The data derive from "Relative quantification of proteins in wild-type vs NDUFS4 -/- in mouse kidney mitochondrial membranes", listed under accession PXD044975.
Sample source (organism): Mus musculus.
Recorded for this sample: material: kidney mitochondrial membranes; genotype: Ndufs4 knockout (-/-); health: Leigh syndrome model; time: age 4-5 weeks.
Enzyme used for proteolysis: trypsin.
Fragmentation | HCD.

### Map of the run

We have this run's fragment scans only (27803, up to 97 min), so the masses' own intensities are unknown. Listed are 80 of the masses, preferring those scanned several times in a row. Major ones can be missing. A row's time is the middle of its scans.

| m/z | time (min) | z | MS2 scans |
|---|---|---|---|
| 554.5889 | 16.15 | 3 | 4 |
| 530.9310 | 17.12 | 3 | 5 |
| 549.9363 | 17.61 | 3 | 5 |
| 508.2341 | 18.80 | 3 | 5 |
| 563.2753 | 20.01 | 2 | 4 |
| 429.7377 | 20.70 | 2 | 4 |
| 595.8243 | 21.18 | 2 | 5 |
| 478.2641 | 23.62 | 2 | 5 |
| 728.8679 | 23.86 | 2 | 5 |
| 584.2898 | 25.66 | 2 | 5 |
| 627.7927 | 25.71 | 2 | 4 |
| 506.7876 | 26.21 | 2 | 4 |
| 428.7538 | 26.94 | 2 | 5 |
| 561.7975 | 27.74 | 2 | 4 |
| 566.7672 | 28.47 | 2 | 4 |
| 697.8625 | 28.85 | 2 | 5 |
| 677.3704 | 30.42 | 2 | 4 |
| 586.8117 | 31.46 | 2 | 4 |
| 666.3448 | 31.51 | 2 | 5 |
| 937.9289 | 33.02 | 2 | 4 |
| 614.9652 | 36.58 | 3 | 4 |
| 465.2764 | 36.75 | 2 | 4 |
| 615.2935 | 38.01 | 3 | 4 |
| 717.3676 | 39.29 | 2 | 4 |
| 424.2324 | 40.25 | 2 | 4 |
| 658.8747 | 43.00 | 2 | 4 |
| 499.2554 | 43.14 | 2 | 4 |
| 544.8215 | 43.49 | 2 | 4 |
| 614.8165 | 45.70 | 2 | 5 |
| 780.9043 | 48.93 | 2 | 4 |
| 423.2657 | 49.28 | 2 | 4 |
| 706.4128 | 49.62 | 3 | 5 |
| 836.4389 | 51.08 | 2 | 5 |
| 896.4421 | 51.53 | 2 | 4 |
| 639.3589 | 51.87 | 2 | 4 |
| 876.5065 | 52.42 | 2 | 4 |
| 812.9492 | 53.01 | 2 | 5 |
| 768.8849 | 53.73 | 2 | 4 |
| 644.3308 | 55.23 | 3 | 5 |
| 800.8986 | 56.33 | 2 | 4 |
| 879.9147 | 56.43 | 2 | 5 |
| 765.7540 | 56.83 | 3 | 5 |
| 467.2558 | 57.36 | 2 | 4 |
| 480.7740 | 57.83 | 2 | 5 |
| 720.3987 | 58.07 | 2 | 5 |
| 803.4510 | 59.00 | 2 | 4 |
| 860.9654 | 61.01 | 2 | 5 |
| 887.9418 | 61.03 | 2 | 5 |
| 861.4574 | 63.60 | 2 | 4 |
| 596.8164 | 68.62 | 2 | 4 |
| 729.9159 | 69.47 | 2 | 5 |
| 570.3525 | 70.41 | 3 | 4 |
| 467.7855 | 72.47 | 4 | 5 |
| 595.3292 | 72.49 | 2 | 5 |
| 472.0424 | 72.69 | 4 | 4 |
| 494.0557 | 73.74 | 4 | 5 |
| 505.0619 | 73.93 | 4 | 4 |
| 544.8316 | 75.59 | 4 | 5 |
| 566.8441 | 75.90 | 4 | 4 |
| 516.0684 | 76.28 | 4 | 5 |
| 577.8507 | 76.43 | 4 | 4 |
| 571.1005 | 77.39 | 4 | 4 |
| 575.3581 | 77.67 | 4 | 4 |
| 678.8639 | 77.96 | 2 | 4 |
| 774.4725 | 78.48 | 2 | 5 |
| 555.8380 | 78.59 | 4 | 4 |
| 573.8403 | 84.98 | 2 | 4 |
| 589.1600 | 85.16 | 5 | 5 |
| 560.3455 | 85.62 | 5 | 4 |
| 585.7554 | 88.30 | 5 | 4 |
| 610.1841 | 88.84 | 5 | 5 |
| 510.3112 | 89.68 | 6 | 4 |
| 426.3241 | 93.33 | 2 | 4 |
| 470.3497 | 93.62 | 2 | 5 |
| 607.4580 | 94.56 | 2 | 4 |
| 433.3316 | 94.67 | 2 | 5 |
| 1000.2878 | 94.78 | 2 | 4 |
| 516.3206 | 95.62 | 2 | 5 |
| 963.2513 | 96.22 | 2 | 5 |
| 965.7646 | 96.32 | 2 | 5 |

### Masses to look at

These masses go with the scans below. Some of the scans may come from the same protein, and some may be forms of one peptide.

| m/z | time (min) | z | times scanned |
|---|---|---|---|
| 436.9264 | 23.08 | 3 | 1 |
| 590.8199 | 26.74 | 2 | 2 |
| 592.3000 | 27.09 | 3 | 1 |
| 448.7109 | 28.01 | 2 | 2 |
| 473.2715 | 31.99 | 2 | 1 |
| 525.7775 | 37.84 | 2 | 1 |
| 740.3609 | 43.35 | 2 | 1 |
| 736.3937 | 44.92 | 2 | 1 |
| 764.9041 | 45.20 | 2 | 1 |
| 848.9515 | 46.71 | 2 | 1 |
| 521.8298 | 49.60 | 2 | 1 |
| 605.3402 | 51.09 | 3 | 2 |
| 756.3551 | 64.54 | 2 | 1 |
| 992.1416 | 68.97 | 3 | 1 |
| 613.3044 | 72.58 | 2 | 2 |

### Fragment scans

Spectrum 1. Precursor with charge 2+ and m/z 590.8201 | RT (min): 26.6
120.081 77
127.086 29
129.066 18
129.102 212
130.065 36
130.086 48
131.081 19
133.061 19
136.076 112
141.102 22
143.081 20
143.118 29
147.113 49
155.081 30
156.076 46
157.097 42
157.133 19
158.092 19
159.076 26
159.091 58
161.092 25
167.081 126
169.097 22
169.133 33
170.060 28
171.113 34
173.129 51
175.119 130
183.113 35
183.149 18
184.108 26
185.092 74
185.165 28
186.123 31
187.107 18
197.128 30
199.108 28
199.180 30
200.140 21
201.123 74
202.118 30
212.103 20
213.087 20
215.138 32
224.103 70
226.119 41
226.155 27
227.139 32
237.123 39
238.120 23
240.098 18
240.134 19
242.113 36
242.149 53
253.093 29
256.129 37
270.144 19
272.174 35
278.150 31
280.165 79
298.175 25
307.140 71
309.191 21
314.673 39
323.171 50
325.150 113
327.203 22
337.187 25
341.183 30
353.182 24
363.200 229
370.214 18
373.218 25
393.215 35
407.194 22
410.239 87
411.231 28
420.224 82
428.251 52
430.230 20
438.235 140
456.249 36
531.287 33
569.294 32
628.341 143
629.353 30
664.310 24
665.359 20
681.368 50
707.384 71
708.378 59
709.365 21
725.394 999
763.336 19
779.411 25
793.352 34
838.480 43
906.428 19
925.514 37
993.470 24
Marked peaks: 175.119 (y_1 +R), 373.218 (y_3 +PT), 531.287 (y_5 +GT), 628.341 (y_6 +P), 314.673 (y_6^2+), 725.394 (y_7 +P), 363.200 (y_7^2+), 838.480 (y_8 +L), 925.514 (y_9 +S), 159.076 (b_2 +TG), 256.129 (b_3 +P), 456.249 (b_5 +SL), 158.092 (y_1-NH3), 411.231 (y_8-NH3^2+), 238.120 (b_3-H2O), 325.150 (b_4-H2O), 438.235 (b_5-H2O), 131.081 (a_2), 428.251 (a_5), 127.086 (GP-CO internal), 155.081 (GP internal), 157.097 (PS-CO internal), 167.081 (PS-H2O internal), 171.113 (TP-CO internal), 173.129 (SL-CO internal), 183.113 (SL-H2O internal), 185.092 (PS internal), 199.108 (TP internal), 201.123 (SL internal), 224.103 (GPS-H2O internal), 242.113 (GPS internal), 280.165 (PSL-H2O internal), 298.175 (PSL internal), 353.182 (PPGT internal)
Best hit: TGPSLPPGTPTR (prob. 99%)

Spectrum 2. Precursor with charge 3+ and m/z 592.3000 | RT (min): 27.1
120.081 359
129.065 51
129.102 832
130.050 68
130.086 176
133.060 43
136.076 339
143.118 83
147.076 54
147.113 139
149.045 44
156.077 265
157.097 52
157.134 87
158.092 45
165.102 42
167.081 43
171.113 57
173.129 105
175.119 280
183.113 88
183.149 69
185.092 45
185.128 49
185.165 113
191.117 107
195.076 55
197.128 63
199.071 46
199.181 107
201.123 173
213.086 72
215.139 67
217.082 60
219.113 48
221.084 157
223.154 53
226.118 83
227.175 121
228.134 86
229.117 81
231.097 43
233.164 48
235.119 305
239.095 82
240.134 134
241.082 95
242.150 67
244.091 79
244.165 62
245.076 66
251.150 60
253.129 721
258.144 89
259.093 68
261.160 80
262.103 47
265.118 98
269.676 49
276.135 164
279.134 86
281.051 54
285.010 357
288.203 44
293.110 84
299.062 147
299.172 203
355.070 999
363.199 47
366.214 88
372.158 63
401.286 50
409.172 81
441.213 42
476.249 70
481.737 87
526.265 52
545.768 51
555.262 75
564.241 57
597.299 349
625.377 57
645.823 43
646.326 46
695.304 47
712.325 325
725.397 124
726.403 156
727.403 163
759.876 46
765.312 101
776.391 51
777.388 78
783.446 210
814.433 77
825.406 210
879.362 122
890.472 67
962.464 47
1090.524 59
Marked peaks: 175.119 (y_1 +R), 288.203 (y_2 +L), 401.286 (y_3 +L), 269.676 (y_4^2+ +H), 625.377 (y_5 +S), 783.446 (y_7 +GT), 564.241 (b_4), 765.312 (b_6 +SN), 879.362 (b_7 +N), 158.092 (y_1-NH3), 261.160 (y_4-NH3^2+), 136.076 (imm. Y)
Best hit: RYEDSNNLGTSHLLR (prob. 90%)

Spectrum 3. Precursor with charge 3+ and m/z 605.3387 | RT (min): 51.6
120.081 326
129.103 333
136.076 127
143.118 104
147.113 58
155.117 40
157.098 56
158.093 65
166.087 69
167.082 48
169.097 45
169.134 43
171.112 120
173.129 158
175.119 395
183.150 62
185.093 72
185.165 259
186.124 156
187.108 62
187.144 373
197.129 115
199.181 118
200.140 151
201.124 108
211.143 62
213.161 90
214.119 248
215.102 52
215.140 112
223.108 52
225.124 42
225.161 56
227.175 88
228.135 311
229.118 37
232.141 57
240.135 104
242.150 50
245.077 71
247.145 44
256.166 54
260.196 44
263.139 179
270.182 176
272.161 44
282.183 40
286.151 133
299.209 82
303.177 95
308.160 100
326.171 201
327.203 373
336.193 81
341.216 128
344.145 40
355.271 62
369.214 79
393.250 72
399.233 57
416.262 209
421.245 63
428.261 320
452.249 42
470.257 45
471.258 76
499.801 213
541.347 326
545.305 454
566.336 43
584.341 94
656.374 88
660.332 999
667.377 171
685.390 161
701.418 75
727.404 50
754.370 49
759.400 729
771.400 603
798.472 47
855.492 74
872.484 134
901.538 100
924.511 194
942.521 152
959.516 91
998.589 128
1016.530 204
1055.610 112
Marked peaks: 175.119 (y_1 +R), 303.177 (y_2 +Q), 416.262 (y_3 +I), 545.305 (y_4 +E), 660.332 (y_5 +D), 759.400 (y_6 +V), 872.484 (y_7 +L), 959.516 (y_8 +S), 1016.530 (y_9 +G), 157.098 (b_3^2+ +KSP), 471.258 (b_5 +TG), 584.341 (b_6 +L), 685.390 (b_7 +T), 798.472 (b_8 +L), 855.492 (b_9 +G), 942.521 (b_10 +S), 1055.610 (b_11 +L), 158.093 (y_1-NH3), 286.151 (y_2-NH3), 399.233 (y_3-NH3), 566.336 (b_6-H2O), 667.377 (b_7-H2O), 924.511 (b_10-H2O), 272.161 (TGL internal), 344.145 (VDE internal), 369.214 (PTGL internal)
Best hit: KSPTGLTLGSLVDEIQR (prob. 99%)

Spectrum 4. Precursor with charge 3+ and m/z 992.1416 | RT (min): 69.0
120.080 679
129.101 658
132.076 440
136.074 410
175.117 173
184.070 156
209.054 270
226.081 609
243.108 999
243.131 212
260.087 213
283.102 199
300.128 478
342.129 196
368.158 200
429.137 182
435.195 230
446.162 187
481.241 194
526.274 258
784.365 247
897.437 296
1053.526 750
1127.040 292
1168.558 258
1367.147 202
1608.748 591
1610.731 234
Marked peaks: 175.117 (y_1 +R), 526.274 (y_4 +FGF), 784.365 (y_6 +EE), 897.437 (y_7 +L), 1053.526 (y_9 +GV), 1168.558 (y_10 +D), 1608.748 (y_14), 243.108 (b_2 +NQ), 300.128 (b_3 +G), 226.081 (b_2-NH3), 283.102 (b_3-NH3), 446.162 (b_4-NH3), 243.131 (IE internal), 342.129 (PED internal), 368.158 (GYF internal), 481.241 (GYFL internal), 120.080 (imm. F), 136.074 (imm. Y)
Best hit: NQGYFLIEEGSKPEDVDGVLEEFGFR (prob. 90%)

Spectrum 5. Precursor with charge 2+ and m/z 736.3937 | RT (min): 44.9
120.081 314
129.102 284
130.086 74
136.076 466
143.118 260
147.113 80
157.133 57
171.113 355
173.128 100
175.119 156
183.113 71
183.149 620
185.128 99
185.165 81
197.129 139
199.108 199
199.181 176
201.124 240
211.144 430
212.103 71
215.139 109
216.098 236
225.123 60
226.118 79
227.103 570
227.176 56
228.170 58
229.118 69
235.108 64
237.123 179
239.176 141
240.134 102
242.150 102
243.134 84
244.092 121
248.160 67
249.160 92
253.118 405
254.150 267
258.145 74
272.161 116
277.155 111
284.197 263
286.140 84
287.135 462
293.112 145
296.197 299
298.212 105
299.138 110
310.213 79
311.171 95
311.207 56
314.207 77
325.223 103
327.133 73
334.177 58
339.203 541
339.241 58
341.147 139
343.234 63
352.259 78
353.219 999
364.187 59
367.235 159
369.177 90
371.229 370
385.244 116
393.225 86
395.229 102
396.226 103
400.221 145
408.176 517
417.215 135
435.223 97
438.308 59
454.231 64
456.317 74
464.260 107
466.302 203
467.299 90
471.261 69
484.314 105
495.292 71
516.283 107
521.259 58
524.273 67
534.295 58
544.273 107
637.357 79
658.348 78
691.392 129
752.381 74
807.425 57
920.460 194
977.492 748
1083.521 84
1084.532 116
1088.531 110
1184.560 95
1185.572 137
Marked peaks: 147.113 (y_1 +K), 248.160 (y_2 +T), 395.229 (y_3 +F), 524.273 (y_4 +E), 637.357 (y_5 +L), 752.381 (y_6 +D), 977.492 (y_8 +PQ), 658.348 (y_11^2+ +PLQ), 254.150 (b_3 +GVP), 367.235 (b_4 +L), 495.292 (b_5 +Q), 130.086 (y_1-NH3), 1088.531 (y_9-NH3), 544.273 (y_9-H2O^2+), 129.102 (a_2), 339.241 (a_4), 467.299 (a_5), 120.081 (imm. F)
Best hit: GVPLQPQDLEFTK (prob. 99%)

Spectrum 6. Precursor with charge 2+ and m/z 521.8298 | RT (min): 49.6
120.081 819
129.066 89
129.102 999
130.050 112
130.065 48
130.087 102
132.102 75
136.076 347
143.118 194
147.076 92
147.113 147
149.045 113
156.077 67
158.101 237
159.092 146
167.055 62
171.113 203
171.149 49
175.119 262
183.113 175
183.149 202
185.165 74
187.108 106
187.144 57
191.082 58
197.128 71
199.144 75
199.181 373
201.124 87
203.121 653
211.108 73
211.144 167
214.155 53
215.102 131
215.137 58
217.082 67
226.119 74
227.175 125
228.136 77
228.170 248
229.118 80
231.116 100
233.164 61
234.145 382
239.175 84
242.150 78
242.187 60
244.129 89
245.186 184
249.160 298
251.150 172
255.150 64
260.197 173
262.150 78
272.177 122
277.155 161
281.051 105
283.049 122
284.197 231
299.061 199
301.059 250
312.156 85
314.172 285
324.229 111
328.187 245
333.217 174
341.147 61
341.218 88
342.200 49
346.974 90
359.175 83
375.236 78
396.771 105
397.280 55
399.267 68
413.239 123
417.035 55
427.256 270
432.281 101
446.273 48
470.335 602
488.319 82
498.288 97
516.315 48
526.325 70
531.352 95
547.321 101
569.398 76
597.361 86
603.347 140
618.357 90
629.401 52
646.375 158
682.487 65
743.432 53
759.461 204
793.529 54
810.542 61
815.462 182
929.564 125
Marked peaks: 234.145 (y_2 +KS), 333.217 (y_3 +V), 432.281 (y_4 +V), 531.352 (y_5 +V), 646.375 (y_6 +D), 759.461 (y_7 +L), 929.564 (y_9 +GI), 171.113 (b_2 +LG), 284.197 (b_3 +I), 397.280 (b_4 +L), 143.118 (a_2)
Best hit: LGILDVVVKS (prob. 90%)

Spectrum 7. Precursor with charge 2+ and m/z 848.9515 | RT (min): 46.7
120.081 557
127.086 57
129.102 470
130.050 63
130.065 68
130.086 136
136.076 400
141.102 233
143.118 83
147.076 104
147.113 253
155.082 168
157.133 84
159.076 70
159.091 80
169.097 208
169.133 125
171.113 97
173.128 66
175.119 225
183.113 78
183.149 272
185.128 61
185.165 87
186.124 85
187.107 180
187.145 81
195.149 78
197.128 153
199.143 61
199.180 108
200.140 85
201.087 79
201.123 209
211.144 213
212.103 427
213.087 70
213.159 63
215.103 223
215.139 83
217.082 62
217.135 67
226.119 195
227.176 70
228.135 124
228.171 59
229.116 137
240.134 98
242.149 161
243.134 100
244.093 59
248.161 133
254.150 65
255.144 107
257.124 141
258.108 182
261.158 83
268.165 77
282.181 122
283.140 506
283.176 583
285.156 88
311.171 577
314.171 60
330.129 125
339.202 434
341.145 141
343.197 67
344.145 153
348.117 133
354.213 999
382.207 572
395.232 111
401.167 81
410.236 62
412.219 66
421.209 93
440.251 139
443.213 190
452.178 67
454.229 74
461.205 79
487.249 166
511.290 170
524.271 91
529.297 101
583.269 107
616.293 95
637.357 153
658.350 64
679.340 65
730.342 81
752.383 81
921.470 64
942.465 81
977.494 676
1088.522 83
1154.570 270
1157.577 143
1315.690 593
Relative to scan 5, this peptide measures about 225.12 Da heavier. Shared peaks include that scan's y_1, y_2, y_3, y_4, y_5, y_6, y_8 and y_11^2+.
Marked peaks: 147.113 (y_1 +K), 248.161 (y_2 +T), 395.232 (y_3 +F), 524.271 (y_4 +E), 637.357 (y_5 +L), 752.383 (y_6 +D), 977.494 (y_8 +PQ), 1315.690 (y_11 +PLQ), 658.350 (y_11^2+), 169.097 (b_2 +AP), 226.119 (b_3 +G), 283.140 (b_4 +G), 382.207 (b_5 +V), 129.102 (y_1-H2O), 130.086 (y_1-NH3), 1088.522 (y_9-NH3), 141.102 (a_2), 255.144 (a_4), 354.213 (a_5), 212.103 (PGG internal), 254.150 (GVP internal), 311.171 (PGGV internal), 339.202 (PLQ internal), 341.145 (PQD internal), 454.229 (PQDL internal), 583.269 (PQDLE internal), 679.340 (PLQPQD internal), 730.342 (PQDLEF internal), 120.081 (imm. F)
Best hit: APGGVPLQPQDLEFTK (prob. 99%)

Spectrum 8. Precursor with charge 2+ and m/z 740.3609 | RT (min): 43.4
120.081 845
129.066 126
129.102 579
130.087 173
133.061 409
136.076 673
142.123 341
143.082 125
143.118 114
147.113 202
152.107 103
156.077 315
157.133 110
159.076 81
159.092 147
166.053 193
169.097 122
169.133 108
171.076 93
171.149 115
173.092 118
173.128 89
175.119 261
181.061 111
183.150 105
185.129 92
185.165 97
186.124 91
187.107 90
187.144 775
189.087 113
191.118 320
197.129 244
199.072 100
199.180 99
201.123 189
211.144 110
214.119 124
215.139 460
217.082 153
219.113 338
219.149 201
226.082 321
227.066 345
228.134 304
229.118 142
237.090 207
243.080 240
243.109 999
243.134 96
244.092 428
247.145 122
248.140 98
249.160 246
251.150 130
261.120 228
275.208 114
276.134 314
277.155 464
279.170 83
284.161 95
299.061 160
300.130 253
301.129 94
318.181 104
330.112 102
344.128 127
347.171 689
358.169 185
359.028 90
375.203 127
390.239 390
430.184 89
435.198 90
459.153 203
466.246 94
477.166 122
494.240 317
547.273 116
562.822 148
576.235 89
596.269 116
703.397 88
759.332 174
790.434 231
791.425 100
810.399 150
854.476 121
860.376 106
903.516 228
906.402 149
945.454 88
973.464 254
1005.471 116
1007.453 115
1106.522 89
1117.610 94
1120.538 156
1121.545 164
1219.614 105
Marked peaks: 133.061 (y_1 +N), 261.120 (y_2 +Q), 215.139 (b_2 +IT), 810.399 (b_7), 973.464 (b_8 +Y), 1120.538 (b_9 +F), 1219.614 (b_10 +V), 243.109 (y_2-H2O), 244.092 (y_2-NH3), 197.129 (b_2-H2O), 284.161 (b_3-H2O), 187.144 (a_2), 375.203 (FVQ internal), 120.081 (imm. F), 136.076 (imm. Y), 1121.545 (b_9 M+1)
Best hit: ITSEELHYFVQN (prob. 99%)

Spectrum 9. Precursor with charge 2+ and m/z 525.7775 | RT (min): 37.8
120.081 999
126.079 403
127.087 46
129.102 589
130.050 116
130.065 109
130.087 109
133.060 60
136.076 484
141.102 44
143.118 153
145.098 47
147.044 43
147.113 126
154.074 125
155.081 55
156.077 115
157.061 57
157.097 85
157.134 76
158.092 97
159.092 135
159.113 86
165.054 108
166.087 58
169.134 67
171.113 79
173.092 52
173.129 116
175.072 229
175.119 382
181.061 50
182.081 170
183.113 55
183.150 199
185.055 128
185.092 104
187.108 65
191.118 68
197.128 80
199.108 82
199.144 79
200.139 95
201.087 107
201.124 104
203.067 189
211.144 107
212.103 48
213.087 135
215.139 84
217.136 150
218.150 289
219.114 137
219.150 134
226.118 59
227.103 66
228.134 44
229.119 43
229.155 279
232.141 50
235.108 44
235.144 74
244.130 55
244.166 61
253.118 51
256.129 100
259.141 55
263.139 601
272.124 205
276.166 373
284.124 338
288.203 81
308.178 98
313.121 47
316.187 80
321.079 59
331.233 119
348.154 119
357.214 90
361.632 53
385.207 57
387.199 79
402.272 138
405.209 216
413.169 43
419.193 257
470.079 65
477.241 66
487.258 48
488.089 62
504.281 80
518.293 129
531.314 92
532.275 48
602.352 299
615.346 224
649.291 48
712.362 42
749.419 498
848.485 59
Marked peaks: 147.113 (y_1 +K), 218.150 (y_2 +A), 331.233 (y_3 +I), 402.272 (y_4 +A), 531.314 (y_5 +E), 602.352 (y_6 +A), 749.419 (y_7 +F), 848.485 (y_8 +V), 203.067 (b_2 +DS), 129.102 (y_1-H2O), 130.087 (y_1-NH3), 200.139 (y_2-H2O), 201.124 (y_2-NH3), 185.055 (b_2-H2O), 284.124 (b_3-H2O), 175.072 (a_2), 272.124 (AEA internal), 348.154 (FAE internal), 385.207 (AEAI internal), 419.193 (FAEA internal), 120.081 (imm. F)
Best hit: DSVFAEAIAK (prob. 99%)

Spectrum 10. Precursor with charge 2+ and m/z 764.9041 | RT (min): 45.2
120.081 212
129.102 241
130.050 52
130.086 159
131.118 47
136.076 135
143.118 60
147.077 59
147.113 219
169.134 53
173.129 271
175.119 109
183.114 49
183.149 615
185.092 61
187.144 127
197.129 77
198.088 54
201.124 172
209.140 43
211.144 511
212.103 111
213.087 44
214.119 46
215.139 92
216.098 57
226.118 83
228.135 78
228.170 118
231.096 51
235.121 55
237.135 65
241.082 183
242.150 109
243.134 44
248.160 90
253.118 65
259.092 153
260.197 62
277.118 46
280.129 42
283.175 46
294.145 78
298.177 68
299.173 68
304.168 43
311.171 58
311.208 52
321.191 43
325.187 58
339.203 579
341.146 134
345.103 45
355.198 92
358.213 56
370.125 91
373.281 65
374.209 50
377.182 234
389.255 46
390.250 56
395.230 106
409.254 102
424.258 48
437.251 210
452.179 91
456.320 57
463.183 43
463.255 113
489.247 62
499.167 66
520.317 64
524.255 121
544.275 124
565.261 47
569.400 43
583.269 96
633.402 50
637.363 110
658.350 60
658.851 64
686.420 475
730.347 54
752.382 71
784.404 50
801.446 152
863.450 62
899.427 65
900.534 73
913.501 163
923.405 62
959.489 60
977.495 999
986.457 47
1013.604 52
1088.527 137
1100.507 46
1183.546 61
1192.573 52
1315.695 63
Compared with scan 5, this peptide measures about 57.02 Da heavier. The peaks in common include that scan's y_1, y_2, y_3, y_5, y_6, y_8 and y_11^2+. Shifted by that mass: that scan's b_3 to 311.171 (b_4 here), b_4 to 424.258 (b_5 here).
Marked peaks: 147.113 (y_1 +K), 248.160 (y_2 +T), 395.230 (y_3 +F), 637.363 (y_5 +LE), 752.382 (y_6 +D), 977.495 (y_8 +PQ), 489.247 (y_8^2+), 1315.695 (y_11 +PLQ), 658.350 (y_11^2+), 214.119 (b_3 +GGV), 311.171 (b_4 +P), 424.258 (b_5 +L), 129.102 (y_1-H2O), 130.086 (y_1-NH3), 959.489 (y_8-H2O), 1088.527 (y_9-NH3), 544.275 (y_9-H2O^2+), 283.175 (a_4), 339.203 (PLQ internal), 341.146 (PQD internal), 583.269 (PQDLE internal), 730.347 (PQDLEF internal), 120.081 (imm. F), 658.851 (y_11^2+ M+1)
Best hit: GGVPLQPQDLEFTK (prob. 99%)

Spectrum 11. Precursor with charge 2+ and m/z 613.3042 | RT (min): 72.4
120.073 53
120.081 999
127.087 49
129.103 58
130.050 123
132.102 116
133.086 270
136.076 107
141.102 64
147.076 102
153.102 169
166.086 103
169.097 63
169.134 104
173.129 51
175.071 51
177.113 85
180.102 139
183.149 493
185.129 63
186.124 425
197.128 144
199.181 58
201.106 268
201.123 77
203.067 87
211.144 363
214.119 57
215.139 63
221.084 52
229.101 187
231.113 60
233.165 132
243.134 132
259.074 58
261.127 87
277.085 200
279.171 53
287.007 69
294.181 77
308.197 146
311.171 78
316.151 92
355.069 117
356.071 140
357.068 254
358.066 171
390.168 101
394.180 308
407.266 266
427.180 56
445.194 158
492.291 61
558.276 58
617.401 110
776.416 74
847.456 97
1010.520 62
Marked peaks: 132.102 (y_1 +L), 279.171 (y_2 +F), 203.067 (b_2 +SD), 316.151 (b_3 +I), 445.194 (b_4 +E), 558.276 (b_5 +I), 427.180 (b_4-H2O), 175.071 (a_2), 390.168 (LM(ox)E internal), 120.081 (imm. F)
Best hit: SDIEILM(ox)EFL (prob. 80%); or anything else (prob. 20%)

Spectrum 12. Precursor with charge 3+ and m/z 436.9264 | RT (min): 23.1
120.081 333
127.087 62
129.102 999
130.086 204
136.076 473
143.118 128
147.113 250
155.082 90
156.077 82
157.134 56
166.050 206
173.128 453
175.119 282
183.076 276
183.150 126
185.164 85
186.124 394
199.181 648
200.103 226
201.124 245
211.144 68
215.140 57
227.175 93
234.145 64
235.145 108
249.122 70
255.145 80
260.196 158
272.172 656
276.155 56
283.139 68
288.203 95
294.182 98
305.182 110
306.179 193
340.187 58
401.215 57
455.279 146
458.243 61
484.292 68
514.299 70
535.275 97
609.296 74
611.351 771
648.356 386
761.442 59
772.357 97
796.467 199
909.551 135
Marked peaks: 175.119 (y_1 +R), 272.172 (y_2 +P), 401.215 (y_3 +E), 514.299 (y_4 +I), 611.351 (y_5 +P), 306.179 (y_5^2+), 796.467 (y_7 +GK), 909.551 (y_8 +I), 455.279 (y_8^2+), 200.103 (b_2 +AQ), 255.145 (y_2-NH3), 183.076 (b_2-NH3), 283.139 (b_3-H2O), 340.187 (PIE internal)
Best hit: AQTVIGKPIEPR (prob. 99%)

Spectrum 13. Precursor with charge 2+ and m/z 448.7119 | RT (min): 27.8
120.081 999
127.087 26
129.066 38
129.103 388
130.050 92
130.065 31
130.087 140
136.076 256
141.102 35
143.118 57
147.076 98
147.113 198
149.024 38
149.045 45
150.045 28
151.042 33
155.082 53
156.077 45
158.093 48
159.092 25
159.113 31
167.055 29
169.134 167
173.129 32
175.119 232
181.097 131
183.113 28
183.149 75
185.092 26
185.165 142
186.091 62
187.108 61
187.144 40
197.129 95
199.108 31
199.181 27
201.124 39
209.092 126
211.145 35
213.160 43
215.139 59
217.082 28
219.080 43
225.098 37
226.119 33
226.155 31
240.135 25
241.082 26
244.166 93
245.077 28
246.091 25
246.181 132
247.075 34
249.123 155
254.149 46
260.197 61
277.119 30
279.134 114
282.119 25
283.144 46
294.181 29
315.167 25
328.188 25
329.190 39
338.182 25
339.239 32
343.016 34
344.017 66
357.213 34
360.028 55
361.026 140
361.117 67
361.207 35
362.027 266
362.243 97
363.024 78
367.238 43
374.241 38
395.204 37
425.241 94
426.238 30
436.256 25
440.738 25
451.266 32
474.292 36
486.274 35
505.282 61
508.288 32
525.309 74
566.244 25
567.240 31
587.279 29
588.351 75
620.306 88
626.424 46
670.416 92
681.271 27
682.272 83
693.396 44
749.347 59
Marked peaks: 147.113 (y_1 +K), 260.197 (y_2 +L), 374.241 (y_3 +N), 505.282 (y_4 +M), 620.306 (y_5 +D), 749.347 (y_6 +E), 277.119 (b_2 +FE), 129.103 (y_1-H2O), 130.087 (y_1-NH3), 357.213 (y_3-NH3), 249.123 (a_2), 361.117 (DMN internal), 120.081 (imm. F)
Best hit: FEDMNLK (prob. 95%)

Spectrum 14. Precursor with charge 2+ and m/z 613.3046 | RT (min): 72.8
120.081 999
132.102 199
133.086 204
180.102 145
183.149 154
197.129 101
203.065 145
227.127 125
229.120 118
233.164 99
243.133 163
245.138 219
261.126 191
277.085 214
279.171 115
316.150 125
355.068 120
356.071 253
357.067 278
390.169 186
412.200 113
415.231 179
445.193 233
Marked peaks: 132.102 (y_1 +L), 279.171 (y_2 +F), 203.065 (b_2 +SD), 316.150 (b_3 +I), 445.193 (b_4 +E), 390.169 (LM(ox)E internal), 120.081 (imm. F)
Best hit: SDIEILM(ox)EFL (prob. 99%)

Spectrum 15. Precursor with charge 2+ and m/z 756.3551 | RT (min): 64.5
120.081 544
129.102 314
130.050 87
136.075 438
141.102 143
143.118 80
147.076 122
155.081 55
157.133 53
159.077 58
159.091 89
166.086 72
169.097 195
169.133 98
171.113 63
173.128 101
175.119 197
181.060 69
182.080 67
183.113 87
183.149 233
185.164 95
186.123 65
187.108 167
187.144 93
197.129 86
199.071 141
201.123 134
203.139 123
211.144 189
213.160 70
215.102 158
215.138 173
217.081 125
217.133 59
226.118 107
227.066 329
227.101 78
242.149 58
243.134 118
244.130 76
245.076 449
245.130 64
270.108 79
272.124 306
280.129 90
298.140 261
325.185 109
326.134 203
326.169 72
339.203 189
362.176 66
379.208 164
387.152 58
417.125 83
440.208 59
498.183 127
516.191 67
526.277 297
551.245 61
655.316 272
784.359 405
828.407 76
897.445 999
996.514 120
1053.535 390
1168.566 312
Relative to scan 4, the neutral mass is about 1462.71 Da lighter. Shared peaks include scan 4's y_1, y_4, y_6, y_7, y_9 and y_10.
Marked peaks: 175.119 (y_1 +R), 379.208 (y_3 +GF), 526.277 (y_4 +F), 655.316 (y_5 +E), 784.359 (y_6 +E), 897.445 (y_7 +L), 996.514 (y_8 +V), 1053.535 (y_9 +G), 1168.566 (y_10 +D), 245.076 (b_2 +ED), 516.191 (b_5 +VDG), 227.066 (b_2-H2O), 326.134 (b_3-H2O), 498.183 (b_5-H2O), 217.081 (a_2), 185.164 (VL-CO internal), 187.108 (DV-CO internal), 213.160 (VL internal), 215.102 (DV internal), 215.138 (LE-CO internal), 243.134 (LE internal), 272.124 (VDG internal), 387.152 (DVDG internal), 120.081 (imm. F)
Best hit: EDVDGVLEEFGFR (prob. 99%)

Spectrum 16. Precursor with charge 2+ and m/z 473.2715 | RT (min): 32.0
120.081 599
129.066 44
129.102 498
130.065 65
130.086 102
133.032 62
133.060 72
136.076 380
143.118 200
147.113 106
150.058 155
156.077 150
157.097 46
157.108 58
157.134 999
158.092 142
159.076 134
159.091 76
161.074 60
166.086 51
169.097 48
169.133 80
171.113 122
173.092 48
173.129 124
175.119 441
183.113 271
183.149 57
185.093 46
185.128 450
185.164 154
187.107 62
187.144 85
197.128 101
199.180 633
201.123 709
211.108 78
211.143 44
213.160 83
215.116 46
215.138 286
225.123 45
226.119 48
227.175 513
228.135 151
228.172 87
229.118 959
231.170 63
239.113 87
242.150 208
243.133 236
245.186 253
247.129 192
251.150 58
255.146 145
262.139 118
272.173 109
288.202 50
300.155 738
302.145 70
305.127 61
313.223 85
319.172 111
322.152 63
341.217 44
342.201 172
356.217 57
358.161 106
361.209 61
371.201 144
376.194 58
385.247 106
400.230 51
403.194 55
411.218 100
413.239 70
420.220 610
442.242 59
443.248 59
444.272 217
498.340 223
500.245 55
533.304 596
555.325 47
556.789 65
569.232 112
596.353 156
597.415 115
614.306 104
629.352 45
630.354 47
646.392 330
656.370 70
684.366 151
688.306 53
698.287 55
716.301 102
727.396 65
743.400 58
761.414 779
Marked peaks: 175.119 (y_1 +R), 319.172 (y_3 +SG), 420.220 (y_4 +T), 533.304 (y_5 +I), 646.392 (y_6 +L), 761.414 (y_7 +D), 185.128 (b_2 +AL), 300.155 (b_3 +D), 413.239 (b_4 +L), 157.108 (y_1-H2O), 158.092 (y_1-NH3), 215.116 (y_2-NH3), 302.145 (y_3-NH3), 403.194 (y_4-NH3), 743.400 (y_7-H2O), 157.134 (a_2), 385.247 (a_4), 342.201 (LDL internal), 443.248 (DLIT internal)
Best hit: ALDLITSGR (prob. 99%)

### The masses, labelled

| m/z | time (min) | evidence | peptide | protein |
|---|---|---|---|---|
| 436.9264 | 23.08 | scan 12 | AQTVIGKPIEPR | Ehhadh |
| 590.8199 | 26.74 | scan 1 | TGPSLPPGTPTR | Ehhadh |
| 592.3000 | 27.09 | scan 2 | RYEDSNNLGTSHLLR | Uqcrc2 |
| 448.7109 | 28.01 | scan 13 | FEDMNLK | Ehhadh |
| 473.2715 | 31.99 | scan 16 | ALDLITSGR | Ehhadh |
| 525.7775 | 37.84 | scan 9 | DSVFAEAIAK | Ehhadh |
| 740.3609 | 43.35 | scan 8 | ITSEELHYFVQN | Uqcrc2 |
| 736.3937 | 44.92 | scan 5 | GVPLQPQDLEFTK | Uqcrc2 |
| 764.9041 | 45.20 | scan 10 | GGVPLQPQDLEFTK | Uqcrc2 |
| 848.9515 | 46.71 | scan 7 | APGGVPLQPQDLEFTK | Uqcrc2 |
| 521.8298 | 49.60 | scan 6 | LGILDVVVKS | Ehhadh |
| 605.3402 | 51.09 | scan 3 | KSPTGLTLGSLVDEIQR | Ehhadh |
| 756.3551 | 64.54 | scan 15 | EDVDGVLEEFGFR | Ehhadh |
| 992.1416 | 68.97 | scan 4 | NQGYFLIEEGSKPEDVDGVLEEFGFR | Ehhadh |
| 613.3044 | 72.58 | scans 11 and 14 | SDIEILM(ox)EFL | Uqcrc2 |

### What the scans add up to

- Scans 1, 3, 4, 6, 9, 12, 13, 15 and 16: 9 peptides of Peroxisomal bifunctional enzyme (Ehhadh, Q9DBM2). These scans cover residues 67-83, 146-154, 164-173, 183-194, 208-217, 378-384, 485-510 and 535-546 of its 718 residues.
- Scans 2, 5, 7, 8, 10 and 14: 6 peptides of Cytochrome b-c1 complex subunit 2, mitochondrial (Uqcrc2, Q9DB77). These scans cover residues 27-42, 70-84, 128-137 and 200-211 of its 453 residues. Scan 11 may belong here too.